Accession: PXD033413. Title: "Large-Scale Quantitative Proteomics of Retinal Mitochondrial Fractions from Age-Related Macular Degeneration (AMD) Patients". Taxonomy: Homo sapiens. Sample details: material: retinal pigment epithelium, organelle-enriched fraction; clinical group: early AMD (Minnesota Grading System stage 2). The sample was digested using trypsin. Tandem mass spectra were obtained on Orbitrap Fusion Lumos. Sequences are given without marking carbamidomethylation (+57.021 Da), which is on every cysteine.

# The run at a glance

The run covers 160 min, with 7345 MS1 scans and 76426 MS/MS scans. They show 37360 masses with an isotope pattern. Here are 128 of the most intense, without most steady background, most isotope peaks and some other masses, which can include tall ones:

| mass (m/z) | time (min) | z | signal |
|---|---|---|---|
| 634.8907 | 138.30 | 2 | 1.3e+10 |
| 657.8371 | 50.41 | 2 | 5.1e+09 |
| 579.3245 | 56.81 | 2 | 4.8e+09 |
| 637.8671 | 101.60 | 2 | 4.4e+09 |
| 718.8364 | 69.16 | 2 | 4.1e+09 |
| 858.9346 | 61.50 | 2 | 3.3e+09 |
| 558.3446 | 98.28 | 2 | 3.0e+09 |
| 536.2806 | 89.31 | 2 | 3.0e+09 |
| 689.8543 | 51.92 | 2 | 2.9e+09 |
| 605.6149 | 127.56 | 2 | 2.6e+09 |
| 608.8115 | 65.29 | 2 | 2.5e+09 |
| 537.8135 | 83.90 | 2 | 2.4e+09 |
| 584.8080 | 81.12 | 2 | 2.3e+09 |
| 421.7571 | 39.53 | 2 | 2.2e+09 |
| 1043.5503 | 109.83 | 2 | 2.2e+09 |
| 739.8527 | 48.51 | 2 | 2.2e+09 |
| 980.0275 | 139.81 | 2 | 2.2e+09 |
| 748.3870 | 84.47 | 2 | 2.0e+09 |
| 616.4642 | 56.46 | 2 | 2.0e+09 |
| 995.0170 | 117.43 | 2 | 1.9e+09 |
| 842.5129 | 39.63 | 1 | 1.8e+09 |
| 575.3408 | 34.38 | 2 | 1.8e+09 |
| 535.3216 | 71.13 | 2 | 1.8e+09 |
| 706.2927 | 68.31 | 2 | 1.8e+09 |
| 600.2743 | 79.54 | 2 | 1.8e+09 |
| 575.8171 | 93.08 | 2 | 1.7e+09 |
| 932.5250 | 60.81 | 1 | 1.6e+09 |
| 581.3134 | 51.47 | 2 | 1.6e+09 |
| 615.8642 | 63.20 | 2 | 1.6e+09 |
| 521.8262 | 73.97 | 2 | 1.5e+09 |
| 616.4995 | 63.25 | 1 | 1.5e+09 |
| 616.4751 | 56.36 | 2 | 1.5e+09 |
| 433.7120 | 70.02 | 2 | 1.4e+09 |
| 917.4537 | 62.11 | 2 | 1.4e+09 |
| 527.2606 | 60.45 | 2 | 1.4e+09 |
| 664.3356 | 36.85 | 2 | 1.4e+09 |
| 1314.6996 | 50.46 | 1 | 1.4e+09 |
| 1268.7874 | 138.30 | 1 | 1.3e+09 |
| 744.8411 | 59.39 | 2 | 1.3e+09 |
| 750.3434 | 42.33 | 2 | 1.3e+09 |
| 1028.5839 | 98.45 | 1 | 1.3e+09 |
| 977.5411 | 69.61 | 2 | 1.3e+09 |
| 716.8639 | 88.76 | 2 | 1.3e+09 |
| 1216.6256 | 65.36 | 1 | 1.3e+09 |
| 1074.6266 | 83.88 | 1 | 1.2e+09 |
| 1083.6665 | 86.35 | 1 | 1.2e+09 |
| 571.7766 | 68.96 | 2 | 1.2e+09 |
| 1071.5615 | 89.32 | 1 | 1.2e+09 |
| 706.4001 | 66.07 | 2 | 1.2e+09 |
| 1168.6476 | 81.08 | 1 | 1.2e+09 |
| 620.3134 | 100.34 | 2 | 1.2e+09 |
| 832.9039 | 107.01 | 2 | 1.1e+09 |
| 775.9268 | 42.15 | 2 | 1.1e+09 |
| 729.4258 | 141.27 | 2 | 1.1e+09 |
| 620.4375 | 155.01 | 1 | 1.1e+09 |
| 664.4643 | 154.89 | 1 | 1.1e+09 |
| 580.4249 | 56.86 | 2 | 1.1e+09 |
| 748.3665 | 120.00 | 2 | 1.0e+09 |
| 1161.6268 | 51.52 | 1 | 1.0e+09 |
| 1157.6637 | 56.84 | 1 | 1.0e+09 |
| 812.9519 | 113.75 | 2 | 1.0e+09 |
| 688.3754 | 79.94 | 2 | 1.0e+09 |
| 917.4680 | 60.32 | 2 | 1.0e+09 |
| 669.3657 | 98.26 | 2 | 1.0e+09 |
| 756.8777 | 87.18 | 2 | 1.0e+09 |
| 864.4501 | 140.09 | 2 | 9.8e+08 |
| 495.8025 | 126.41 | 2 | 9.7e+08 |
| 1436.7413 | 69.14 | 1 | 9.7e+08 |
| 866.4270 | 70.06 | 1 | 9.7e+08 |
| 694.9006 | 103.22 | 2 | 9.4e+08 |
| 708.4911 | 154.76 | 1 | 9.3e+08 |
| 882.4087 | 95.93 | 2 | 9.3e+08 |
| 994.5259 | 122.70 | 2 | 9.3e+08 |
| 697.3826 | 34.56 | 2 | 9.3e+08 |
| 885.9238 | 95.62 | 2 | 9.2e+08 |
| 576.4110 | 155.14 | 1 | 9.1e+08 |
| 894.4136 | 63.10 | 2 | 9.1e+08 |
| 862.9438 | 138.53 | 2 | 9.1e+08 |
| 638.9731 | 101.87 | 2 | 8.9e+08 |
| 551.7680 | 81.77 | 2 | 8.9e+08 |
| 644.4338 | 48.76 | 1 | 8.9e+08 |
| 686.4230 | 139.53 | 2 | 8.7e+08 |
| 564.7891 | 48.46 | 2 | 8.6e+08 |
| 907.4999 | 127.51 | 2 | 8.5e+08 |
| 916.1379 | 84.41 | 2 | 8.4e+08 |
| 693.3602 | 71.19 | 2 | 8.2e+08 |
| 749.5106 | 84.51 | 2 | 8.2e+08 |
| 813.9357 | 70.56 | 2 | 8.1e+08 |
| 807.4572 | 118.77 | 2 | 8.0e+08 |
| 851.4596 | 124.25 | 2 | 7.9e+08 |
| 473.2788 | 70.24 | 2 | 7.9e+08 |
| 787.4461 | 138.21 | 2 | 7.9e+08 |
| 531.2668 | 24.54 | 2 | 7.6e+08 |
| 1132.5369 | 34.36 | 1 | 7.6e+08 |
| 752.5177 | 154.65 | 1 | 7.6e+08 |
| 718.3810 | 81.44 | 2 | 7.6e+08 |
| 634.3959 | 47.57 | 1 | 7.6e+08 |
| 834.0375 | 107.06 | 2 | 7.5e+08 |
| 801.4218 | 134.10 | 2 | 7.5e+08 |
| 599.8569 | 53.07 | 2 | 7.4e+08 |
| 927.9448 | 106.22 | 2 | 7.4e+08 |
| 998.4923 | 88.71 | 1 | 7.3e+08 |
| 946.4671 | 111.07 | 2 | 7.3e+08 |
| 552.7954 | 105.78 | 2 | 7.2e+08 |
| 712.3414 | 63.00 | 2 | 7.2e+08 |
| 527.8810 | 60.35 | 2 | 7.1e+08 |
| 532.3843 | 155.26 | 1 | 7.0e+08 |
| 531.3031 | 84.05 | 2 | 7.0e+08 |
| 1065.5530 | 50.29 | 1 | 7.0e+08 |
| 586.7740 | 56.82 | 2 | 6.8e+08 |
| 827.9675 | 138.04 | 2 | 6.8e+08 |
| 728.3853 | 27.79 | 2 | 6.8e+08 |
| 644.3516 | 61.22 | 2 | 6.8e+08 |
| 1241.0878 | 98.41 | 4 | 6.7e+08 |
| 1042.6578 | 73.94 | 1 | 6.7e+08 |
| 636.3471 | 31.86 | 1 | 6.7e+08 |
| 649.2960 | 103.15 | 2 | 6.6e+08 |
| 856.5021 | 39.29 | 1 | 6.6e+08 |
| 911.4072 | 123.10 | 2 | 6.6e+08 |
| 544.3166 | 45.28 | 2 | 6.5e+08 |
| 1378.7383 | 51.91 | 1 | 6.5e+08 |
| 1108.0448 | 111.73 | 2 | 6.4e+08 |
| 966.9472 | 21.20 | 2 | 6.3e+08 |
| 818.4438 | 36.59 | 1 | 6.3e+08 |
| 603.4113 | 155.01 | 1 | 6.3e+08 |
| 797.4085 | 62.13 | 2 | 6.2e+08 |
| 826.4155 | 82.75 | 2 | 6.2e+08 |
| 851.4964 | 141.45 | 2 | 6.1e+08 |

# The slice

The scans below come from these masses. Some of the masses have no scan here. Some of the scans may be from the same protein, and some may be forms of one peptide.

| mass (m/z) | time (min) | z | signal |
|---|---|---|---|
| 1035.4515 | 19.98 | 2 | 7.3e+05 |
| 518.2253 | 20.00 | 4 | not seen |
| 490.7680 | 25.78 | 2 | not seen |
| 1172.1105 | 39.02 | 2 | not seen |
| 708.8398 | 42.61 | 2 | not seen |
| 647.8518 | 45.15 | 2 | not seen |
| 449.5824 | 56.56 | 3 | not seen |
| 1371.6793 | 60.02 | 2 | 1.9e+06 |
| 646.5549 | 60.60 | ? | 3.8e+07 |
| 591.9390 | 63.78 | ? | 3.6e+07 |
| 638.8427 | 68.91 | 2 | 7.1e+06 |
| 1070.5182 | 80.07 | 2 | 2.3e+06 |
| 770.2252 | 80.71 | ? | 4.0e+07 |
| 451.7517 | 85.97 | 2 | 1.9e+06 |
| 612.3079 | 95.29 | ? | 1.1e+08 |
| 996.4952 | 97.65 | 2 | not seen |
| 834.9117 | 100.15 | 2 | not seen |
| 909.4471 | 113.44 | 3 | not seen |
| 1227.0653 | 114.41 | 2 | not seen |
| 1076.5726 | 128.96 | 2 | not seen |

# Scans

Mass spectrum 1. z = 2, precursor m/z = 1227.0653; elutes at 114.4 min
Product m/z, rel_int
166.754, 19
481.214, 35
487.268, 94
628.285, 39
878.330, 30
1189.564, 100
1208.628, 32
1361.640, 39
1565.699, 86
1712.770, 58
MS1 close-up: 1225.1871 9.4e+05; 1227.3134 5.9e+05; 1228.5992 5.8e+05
Annotation: y12 = 1189.564, y16 = 1565.699, y17 = 1712.770, b5 = 481.214, b6 = 628.285
Suggested sequence: ANHSAFLFGFGDGGGGPTQTMLDR (0.60)

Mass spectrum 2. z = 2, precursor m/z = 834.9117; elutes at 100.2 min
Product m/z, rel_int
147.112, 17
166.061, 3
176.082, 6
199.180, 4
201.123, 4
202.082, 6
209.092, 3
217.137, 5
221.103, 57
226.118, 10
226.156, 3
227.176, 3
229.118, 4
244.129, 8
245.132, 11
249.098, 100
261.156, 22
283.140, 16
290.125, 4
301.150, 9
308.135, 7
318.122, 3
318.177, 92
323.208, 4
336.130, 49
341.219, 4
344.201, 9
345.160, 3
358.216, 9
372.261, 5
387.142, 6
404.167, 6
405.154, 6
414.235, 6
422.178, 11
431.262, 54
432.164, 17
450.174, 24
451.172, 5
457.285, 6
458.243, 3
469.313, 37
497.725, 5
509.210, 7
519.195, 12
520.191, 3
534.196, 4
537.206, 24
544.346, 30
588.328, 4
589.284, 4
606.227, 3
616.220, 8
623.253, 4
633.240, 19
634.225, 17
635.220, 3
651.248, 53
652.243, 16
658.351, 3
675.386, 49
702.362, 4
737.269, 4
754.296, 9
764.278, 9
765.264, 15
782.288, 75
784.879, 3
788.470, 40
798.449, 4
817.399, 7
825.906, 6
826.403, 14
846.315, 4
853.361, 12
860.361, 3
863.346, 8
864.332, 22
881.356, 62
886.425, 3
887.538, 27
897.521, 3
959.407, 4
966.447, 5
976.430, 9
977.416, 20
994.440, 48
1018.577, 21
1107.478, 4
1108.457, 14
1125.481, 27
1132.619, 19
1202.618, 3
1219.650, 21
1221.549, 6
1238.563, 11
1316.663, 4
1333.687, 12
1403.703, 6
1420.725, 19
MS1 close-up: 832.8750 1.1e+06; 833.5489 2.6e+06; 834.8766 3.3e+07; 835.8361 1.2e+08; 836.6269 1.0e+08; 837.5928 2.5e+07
Annotation: y1 = 147.112, y2 = 261.156, y3 = 318.177, y4 = 431.262, y5 = 544.346, y6 = 675.386, y7 = 788.470, y8 = 887.538, y9 = 1018.577, y10 = 1132.619, y11 = 1219.650, y12 = 1333.687, y13 = 1420.725, b2 = 249.098, b3 = 336.130, b4 = 450.174, b5 = 537.206, b6 = 651.248, b7 = 782.288, b8 = 881.356, b9 = 994.440, b9++ = 497.725, b10 = 1125.481, b11 = 1238.563, y2-NH3 = 244.129, y3-NH3 = 301.150, y4-NH3 = 414.235, y11-NH3 = 1202.618, y12-NH3 = 1316.663, y13-NH3 = 1403.703, b3-H2O = 318.122, b4-H2O = 432.164, b5-H2O = 519.195, b6-H2O = 633.240, b6-NH3 = 634.225, b7-H2O = 764.278, b7-NH3 = 765.264, b8-H2O = 863.346, b8-NH3 = 864.332, b9-H2O = 976.430, b9-NH3 = 977.416, b10-H2O = 1107.478, b10-NH3 = 1108.457, b11-NH3 = 1221.549, a2 = 221.103, a3 = 308.135, a4 = 422.178, a5 = 509.210, a6 = 623.253, a7 = 754.296, a8 = 853.361, a9 = 966.447, p-H2O++ = 825.906, p-NH3++ = 826.403, int(LI-CO) = 199.180, int(SN) = 202.082, int(IM-CO) = 217.137, int(LI) = 227.176, int(IM) = 245.132, int(MVI) = 344.201, int(NMV) = 345.160, int(IML) = 358.216, int(VIML) = 457.285, int(NMVI) = 458.243
Suggested sequence: (pyro)-QHSNSNMVIMLIGNK (0.99)

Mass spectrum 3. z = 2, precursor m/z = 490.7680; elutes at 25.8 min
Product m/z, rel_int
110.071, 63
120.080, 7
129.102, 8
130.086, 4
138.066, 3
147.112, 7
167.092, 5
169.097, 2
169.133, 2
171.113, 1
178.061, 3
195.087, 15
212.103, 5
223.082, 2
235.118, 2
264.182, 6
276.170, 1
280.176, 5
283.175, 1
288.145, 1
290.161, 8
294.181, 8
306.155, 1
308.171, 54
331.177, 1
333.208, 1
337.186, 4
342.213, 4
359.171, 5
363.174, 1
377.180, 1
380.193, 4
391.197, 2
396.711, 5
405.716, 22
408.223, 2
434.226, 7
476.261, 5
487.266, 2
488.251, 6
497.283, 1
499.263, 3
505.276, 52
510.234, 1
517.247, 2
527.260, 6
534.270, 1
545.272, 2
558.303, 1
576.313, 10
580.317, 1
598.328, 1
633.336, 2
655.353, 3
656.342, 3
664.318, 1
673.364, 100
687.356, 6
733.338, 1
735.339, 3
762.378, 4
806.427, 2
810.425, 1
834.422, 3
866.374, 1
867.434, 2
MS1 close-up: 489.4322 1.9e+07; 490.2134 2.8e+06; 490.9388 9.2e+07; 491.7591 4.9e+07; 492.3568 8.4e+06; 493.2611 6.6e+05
Annotation: y1 = 147.112, y2 = 294.181, y3 = 408.223, y4 = 505.276, y5 = 576.313, y6 = 673.364, y6++ = 337.186, y7 = 810.425, y7++ = 405.716, y8++ = 434.226, b2 = 171.113, b3 = 308.171, b5 = 476.261, b7 = 687.356, b8 = 834.422, y1-H2O = 129.102, y1-NH3 = 130.086, y2-H2O = 276.170, y3-NH3 = 391.197, y4-H2O = 487.266, y4-NH3 = 488.251, y6-NH3 = 656.342, b3-H2O = 290.161, a3 = 280.176, a8 = 806.427, int(GH-CO) = 167.092, int(PA) = 169.097, int(GH) = 195.087, int(PN) = 212.103, int(HP) = 235.118, int(HPA) = 306.155, int(PNF) = 359.171, int(GHPA) = 363.174, int(PAPN) = 380.193, int(PAPNF) = 527.260, imm. H = 110.071, imm. F = 120.080
Suggested sequence: IGHPAPNFK (0.99)
Likely also present: RKPDTIEVQQMK, 3+, precursor 491.60. Ions: b4 = 497.283, y4 = 534.270, b5 = 598.328, y5 = 633.336, y6 = 762.378

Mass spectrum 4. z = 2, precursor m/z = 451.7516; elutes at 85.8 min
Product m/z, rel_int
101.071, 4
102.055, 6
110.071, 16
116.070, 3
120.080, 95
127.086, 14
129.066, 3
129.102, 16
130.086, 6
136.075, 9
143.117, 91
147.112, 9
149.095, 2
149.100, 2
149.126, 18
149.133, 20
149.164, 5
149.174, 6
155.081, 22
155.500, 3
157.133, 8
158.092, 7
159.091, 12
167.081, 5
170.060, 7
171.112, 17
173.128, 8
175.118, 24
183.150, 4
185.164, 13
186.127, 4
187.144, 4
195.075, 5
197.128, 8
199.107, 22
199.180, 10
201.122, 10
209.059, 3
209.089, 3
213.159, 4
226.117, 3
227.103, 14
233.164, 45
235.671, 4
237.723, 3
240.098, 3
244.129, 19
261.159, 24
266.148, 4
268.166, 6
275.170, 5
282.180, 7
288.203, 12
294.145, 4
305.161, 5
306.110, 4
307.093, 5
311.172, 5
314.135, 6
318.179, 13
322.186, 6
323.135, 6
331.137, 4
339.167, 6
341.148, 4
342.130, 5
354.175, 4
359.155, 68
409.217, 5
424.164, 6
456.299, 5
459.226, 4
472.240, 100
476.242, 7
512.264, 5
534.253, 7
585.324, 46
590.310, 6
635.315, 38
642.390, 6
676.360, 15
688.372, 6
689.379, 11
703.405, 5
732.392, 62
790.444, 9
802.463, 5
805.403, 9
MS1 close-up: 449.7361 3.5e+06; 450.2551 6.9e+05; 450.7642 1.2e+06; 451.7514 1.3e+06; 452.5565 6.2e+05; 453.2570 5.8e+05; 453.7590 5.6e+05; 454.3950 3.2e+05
Annotation: y1 = 147.112, y2 = 244.129, y3 = 359.155, y4 = 472.240, y5 = 585.324, y6 = 732.392, b2 = 171.112, b3 = 318.179, y1-H2O = 129.102, y1-NH3 = 130.086, y2-H2O = 226.117, y2-NH3 = 227.103, y3-H2O = 341.148, y3-NH3 = 342.130, a2 = 143.117, int(LF-CO) = 233.164, int(LF) = 261.159, imm. F = 120.080
Suggested sequence: GLFIIDD(-h2o)K (0.90)

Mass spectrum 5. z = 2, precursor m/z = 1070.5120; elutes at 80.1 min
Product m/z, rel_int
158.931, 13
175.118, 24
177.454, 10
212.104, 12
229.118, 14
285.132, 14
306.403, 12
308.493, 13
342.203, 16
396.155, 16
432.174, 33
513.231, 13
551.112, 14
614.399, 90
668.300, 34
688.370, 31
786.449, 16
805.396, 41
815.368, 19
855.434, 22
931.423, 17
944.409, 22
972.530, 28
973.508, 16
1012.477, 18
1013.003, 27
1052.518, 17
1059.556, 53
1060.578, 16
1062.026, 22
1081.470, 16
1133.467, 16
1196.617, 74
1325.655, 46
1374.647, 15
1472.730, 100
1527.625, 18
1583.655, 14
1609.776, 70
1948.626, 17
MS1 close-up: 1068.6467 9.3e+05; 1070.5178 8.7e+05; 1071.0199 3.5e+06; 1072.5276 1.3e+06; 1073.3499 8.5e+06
Annotation: y1 = 175.118, y6 = 614.399, y8 = 786.449, y9 = 972.530, y10 = 1059.556, y11 = 1196.617, y12 = 1325.655, y13 = 1472.730, y14 = 1609.776, y14++ = 805.396, y19++ = 1013.003, b5 = 432.174, b7 = 668.300, b8 = 815.368, b9 = 944.409, b10 = 1081.470, b15 = 1583.655, b6-H2O = 513.231, int(HF) = 285.132
Suggested sequence: DGSTAVHFEHSWGDGVAVLR (0.99)

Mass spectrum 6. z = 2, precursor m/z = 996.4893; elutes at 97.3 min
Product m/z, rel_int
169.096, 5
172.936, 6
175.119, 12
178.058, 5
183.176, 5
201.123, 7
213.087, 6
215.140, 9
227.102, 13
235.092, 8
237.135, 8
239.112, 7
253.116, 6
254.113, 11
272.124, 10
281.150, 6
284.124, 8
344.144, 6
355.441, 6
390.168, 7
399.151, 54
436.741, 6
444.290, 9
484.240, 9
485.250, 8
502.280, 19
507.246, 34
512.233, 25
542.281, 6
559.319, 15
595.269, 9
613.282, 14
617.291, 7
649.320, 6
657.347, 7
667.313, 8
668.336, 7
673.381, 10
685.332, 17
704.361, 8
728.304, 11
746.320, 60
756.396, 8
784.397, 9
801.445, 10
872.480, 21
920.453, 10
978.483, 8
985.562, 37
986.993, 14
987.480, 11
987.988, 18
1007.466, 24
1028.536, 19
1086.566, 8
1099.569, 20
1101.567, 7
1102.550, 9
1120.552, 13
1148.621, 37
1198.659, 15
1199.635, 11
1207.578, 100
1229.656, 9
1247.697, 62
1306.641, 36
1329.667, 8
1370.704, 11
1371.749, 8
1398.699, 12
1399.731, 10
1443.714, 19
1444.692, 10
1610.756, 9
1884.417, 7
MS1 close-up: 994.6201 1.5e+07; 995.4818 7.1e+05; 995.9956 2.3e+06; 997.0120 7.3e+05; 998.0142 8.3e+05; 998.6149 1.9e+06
Annotation: y1 = 175.119, y4 = 502.280, y6 = 704.361, y9 = 1007.466, y10 = 1120.552, y11 = 1207.578, y12 = 1306.641, y13 = 1443.714, b6 = 685.332, b7 = 784.397, y4-NH3 = 485.250, y10-H2O = 1102.550, b6-H2O = 667.313, a2 = 215.140, p-H2O++ = 986.993, p-NH3++ = 987.480, p-NH3++ isotope = 987.988
Suggested sequence: ELGFTHVSLSSEAMPMVR at M+1 (0.90)

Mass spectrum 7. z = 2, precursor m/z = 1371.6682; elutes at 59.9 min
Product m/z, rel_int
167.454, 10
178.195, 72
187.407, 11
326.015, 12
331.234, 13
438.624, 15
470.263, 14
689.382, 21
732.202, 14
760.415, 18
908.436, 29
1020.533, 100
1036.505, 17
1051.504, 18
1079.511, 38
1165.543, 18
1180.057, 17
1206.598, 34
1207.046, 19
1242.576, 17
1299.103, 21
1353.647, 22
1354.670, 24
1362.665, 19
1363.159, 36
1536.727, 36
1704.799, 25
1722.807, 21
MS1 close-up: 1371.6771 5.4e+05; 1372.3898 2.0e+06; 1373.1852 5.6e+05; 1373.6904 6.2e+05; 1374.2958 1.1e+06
Annotation: y3 = 331.234, y7 = 689.382, y8 = 760.415, y10 = 1020.533, y20++ = 1079.511, b9 = 908.436, b10 = 1036.505, b11 = 1165.543, b15 = 1536.727, b16 = 1722.807, b16-H2O = 1704.799, p-H2O++ = 1362.665, p-NH3++ = 1363.159
Suggested sequence: GVEVTVGHEQEEGGKWPYAGTAEAIK (0.90)

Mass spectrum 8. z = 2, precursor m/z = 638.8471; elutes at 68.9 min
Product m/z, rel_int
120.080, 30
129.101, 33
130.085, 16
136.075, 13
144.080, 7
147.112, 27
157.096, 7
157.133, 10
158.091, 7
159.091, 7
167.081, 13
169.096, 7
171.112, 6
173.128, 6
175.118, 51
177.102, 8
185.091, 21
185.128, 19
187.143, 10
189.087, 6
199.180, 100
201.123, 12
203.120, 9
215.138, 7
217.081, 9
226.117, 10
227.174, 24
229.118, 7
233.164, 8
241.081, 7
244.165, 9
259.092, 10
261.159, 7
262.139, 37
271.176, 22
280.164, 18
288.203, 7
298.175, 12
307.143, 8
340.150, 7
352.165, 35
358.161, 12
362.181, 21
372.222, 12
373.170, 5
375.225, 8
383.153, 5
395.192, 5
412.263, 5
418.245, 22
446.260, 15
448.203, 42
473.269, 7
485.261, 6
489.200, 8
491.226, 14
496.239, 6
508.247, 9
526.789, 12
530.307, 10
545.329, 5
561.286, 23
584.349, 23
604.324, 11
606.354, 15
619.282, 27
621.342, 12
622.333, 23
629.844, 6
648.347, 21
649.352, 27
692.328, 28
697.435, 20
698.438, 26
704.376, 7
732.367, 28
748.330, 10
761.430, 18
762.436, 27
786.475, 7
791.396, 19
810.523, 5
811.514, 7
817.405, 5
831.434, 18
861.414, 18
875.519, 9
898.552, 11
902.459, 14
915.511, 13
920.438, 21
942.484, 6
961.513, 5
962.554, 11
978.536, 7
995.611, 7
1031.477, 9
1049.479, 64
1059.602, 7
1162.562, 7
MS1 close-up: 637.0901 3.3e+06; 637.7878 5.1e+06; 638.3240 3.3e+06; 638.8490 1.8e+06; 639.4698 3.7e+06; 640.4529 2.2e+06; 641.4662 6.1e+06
Annotation: y1 = 147.112, y2 = 262.139, y3 = 375.225, y4 = 446.260, y5 = 545.329, y7 = 786.475, y8 = 915.511, y9++ = 526.789, b3 = 362.181, b4 = 491.226, b5 = 619.282, b6 = 732.367, b7 = 831.434, y1-H2O = 129.101, y1-NH3 = 130.085, p-H2O++ = 629.844
Suggested sequence: (pyro)-ELHEQLVALDK (0.70)

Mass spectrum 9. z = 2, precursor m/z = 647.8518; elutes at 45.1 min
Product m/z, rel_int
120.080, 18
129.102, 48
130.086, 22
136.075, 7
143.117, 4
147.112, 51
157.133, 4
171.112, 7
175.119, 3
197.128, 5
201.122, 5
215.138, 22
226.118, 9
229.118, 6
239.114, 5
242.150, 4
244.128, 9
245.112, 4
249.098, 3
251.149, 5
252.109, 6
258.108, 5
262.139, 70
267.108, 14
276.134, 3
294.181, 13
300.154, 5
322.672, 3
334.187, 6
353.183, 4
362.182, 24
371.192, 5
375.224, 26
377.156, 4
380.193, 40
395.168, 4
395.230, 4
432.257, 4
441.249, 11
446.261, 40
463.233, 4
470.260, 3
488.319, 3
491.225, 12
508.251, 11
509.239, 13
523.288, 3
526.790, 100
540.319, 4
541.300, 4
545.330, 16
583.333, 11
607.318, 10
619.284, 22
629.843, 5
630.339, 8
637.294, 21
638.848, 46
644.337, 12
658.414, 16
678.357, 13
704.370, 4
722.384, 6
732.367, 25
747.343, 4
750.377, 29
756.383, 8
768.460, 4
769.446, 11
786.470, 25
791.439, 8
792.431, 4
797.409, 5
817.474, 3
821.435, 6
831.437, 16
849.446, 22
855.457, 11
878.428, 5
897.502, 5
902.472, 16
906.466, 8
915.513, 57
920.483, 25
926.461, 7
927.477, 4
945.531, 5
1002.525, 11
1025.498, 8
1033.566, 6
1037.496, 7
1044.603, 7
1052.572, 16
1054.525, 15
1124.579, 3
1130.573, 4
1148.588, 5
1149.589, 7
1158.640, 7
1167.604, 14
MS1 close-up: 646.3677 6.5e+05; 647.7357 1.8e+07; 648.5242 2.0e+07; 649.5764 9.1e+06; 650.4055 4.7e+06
Annotation: y1 = 147.112, y2 = 262.139, y3 = 375.224, y4 = 446.261, y5 = 545.330, y6 = 658.414, y7 = 786.470, y8 = 915.513, y9 = 1052.572, y9++ = 526.790, y10++ = 583.333, b3 = 380.193, b4 = 509.239, b5 = 637.294, b6 = 750.377, b7 = 849.446, b8 = 920.483, b9 = 1033.566, b10 = 1148.588, y1-H2O = 129.102, y1-NH3 = 130.086, y2-H2O = 244.128, y2-NH3 = 245.112, y7-H2O = 768.460, y7-NH3 = 769.446, y8-H2O = 897.502, b3-H2O = 362.182, b4-H2O = 491.225, b5-H2O = 619.284, b6-H2O = 732.367, b7-H2O = 831.437, b8-H2O = 902.472, b10-H2O = 1130.573, a2 = 215.138, a6 = 722.384, p-H2O++ = 638.848, int(VA-CO) = 143.117, int(VA) = 171.112, int(LD-CO) = 201.122, int(LD) = 229.118, int(HE-CO) = 239.114, int(QL) = 242.150, int(HE-H2O) = 249.098, int(LH) = 251.149, int(EQ) = 258.108, int(HE) = 267.108, int(ALD) = 300.154, int(EQL-H2O) = 353.183, int(EQL) = 371.192, int(HEQ-H2O) = 377.156, int(HEQ) = 395.168, int(EQLV) = 470.260, int(LHEQ) = 508.251
Suggested sequence: ELHEQLVALDK (0.99)

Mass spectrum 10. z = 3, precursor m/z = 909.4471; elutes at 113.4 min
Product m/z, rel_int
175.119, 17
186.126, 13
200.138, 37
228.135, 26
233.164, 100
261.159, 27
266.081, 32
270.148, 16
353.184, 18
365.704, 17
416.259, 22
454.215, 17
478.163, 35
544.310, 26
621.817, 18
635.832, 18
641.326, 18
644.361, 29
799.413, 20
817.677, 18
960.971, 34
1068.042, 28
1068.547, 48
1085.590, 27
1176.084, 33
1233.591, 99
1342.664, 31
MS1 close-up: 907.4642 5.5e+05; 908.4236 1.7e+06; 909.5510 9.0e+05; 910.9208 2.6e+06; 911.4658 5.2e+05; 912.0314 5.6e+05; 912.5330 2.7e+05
Annotation: y1 = 175.119, y3 = 416.259, y5 = 644.361, y11 = 1342.664, y15++ = 960.971, y17++ = 1068.042, y19++ = 1176.084, y20++ = 1233.591, b2 = 261.159, a2 = 233.164, y17++ isotope = 1068.547
Suggested sequence: FLDTDTICYRVEEPETLVELQR (0.90)

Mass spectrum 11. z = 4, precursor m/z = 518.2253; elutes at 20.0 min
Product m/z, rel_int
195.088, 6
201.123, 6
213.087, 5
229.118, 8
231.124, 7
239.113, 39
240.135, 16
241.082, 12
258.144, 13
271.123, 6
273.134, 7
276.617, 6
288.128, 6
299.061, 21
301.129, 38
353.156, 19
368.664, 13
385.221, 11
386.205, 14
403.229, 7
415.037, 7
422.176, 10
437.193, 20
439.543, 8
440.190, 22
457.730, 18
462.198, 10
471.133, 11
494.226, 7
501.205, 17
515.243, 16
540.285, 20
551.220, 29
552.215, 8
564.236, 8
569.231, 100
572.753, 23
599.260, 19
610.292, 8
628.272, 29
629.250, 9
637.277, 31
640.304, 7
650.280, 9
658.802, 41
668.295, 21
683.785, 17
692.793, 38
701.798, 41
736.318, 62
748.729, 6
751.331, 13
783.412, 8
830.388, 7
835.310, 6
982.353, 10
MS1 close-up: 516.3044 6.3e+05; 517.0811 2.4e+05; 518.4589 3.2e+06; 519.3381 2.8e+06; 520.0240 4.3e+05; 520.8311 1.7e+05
Annotation: y3 = 403.229, y4 = 540.285, y6 = 783.412, y7++ = 457.730, y8++ = 515.243, y9++ = 572.753, y10++ = 637.277, y11++ = 701.798, y12++ = 751.331, b2 = 239.113, b3 = 353.156, b4 = 440.190, b5 = 569.231, b6 = 668.295, y2-NH3 = 258.144, y3-H2O = 385.221, y3-NH3 = 386.205, y9-NH3++ = 564.236, y10-H2O++ = 628.272, y11-H2O++ = 692.793, b4-H2O = 422.176, b5-H2O = 551.220, a6 = 640.304, int(EV-CO) = 201.123, int(EV) = 229.118
Suggested sequence: THNSEVEEDDMDKHQQK (0.99)

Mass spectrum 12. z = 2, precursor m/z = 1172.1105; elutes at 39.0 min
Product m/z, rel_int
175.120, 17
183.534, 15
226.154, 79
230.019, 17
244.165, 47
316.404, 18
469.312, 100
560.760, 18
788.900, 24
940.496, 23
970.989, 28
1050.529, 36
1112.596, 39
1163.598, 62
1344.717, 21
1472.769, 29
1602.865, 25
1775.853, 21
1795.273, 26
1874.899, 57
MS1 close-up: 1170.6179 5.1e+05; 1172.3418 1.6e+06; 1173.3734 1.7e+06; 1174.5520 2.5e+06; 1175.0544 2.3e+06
Annotation: y2 = 244.165, y4 = 469.312, y8 = 940.496, y11 = 1344.717, y12 = 1472.769, b9 = 1112.596, b14 = 1775.853, b15 = 1874.899, b17++ = 1050.529, y2-H2O = 226.154, p-NH3++ = 1163.598
Suggested sequence: KKNEELEQLYQDQEVPKPK (0.90)

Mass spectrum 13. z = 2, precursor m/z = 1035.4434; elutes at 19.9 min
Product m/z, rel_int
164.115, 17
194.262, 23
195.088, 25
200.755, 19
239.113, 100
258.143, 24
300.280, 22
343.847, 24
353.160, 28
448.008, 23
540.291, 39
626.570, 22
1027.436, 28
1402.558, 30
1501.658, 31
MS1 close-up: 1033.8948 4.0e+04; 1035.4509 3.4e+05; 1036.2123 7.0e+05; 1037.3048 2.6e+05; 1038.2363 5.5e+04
Same neutral mass as scan 11, in a different charge state and at about the same time. The peaks in common include scan 11's b2, b3 and y4.
Annotation: y4 = 540.291, y12 = 1501.658, b2 = 239.113, b3 = 353.160, y2-NH3 = 258.143
Suggested sequence: THNSEVEEDDMDKHQQK (0.90)

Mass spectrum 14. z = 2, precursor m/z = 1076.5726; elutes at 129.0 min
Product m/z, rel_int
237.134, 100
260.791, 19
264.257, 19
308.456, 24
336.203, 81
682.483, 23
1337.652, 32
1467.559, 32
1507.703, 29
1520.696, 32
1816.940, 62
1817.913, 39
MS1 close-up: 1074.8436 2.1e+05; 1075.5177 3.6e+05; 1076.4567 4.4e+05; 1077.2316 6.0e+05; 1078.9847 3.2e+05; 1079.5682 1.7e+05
Annotation: y11 = 1337.652, y16 = 1816.940, b2 = 237.134, b3 = 336.203
Suggested sequence: VHVPVLGLVQNMSVFQCPK (0.60)

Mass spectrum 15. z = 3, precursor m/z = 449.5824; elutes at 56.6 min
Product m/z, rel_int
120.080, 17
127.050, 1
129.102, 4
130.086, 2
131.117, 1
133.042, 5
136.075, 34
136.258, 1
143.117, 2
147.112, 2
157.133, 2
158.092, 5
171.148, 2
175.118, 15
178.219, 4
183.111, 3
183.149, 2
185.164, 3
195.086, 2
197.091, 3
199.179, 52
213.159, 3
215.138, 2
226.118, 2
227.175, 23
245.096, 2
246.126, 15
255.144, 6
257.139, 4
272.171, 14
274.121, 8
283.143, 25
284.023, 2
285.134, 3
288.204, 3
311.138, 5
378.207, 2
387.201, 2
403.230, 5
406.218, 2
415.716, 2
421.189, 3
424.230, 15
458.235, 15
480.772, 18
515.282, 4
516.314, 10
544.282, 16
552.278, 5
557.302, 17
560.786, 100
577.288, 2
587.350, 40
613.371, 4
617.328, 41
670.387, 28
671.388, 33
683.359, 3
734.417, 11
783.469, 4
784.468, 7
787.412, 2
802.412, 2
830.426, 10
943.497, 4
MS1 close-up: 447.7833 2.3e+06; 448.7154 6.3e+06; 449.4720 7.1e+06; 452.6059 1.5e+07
Annotation: y1 = 175.118, y5 = 544.282, y7++ = 424.230, y8++ = 480.772, y9++ = 560.786, y10++ = 617.328, b2 = 227.175, b3 = 387.201, y1-NH3 = 158.092, y6-NH3 = 683.359, y7-NH3 = 830.426, y7-NH3++ = 415.716, y9-NH3++ = 552.278, a2 = 199.179, int(PQ) = 226.118, int(LC-CO) = 246.126, int(LC) = 274.121, int(CLF) = 421.189, int(CLFR) = 577.288, imm. F = 120.080, imm. C(cam) = 133.042
Suggested sequence: ILCLFRPQSGR (0.99)
Likely also present: ILLVGEPR, 2+, precursor 448.78. Ions: y2 = 272.171, y4 = 458.235, y5 = 557.302, y6 = 670.387, y7 = 783.469

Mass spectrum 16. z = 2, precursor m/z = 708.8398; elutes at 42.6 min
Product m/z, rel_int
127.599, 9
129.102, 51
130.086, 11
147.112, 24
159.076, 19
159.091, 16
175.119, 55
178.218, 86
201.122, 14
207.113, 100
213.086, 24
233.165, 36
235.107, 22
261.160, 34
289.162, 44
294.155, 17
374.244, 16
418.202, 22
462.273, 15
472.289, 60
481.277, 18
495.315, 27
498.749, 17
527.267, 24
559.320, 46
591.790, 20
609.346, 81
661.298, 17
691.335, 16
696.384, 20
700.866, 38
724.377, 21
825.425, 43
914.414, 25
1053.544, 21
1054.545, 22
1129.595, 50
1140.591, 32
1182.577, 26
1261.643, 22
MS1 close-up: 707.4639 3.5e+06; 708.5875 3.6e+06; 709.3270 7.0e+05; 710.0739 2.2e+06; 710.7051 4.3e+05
Annotation: y1 = 175.119, y4 = 472.289, y5 = 609.346, y6 = 724.377, y7 = 825.425, y9 = 1053.544, y9++ = 527.267, y10 = 1182.577, y10++ = 591.790, b2 = 235.107, a2 = 207.113, y9 isotope = 1054.545
Suggested sequence: SFEDLTDHPVTR (0.99)

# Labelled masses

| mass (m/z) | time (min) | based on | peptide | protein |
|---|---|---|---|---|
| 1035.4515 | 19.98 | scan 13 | THNSEVEEDDMDKHQQK | JAG1 |
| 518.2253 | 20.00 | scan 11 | THNSEVEEDDMDKHQQK | JAG1 |
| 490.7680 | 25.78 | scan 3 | IGHPAPNFK | PRDX1 |
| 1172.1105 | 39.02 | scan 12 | KKNEELEQLYQDQEVPKPK | PNPO |
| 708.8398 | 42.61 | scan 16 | SFEDLTDHPVTR | ADAM17 |
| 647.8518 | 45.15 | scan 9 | ELHEQLVALDK | CPT2 |
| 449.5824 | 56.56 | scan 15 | ILCLFRPQSGR | DNPH1 |
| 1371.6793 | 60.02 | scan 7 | GVEVTVGHEQEEGGKWPYAGTAEAIK | GATD3 |
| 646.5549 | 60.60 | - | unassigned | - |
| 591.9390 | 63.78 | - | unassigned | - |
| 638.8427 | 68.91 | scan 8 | (pyro)-ELHEQLVALDK (uncertain) | CPT2, if the peptide is right |
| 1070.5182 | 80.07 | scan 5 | DGSTAVHFEHSWGDGVAVLR | CPT2 |
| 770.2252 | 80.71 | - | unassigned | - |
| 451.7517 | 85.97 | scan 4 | GLFIIDD(-h2o)K | PRDX1 (or a close relative) |
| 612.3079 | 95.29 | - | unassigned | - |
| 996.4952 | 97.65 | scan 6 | ELGFTHVSLSSEAMPMVR at M+1 | OPLAH |
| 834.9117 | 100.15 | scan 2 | (pyro)-QHSNSNMVIMLIGNK | RAB2A |
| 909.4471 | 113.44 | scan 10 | FLDTDTICYRVEEPETLVELQR | ATPAF2 |
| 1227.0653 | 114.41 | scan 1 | ANHSAFLFGFGDGGGGPTQTMLDR (uncertain) | MAN2C1, if the peptide is right |
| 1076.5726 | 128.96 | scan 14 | VHVPVLGLVQNMSVFQCPK (uncertain) | NUBPL, if the peptide is right |

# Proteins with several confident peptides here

- Scans 3 and 4: 2 peptides of Peroxiredoxin-1 (PRDX1, Q06830). These scans cover residues 8-16 and 129-136 of its 199 residues. 1 of the peptides could also come from a close relative.
- Scans 5 and 9: 2 peptides of Carnitine O-palmitoyltransferase 2, mitochondrial (CPT2, P23786). These scans cover residues 94-104 and 363-382 of its 658 residues. Scan 8 may belong here too.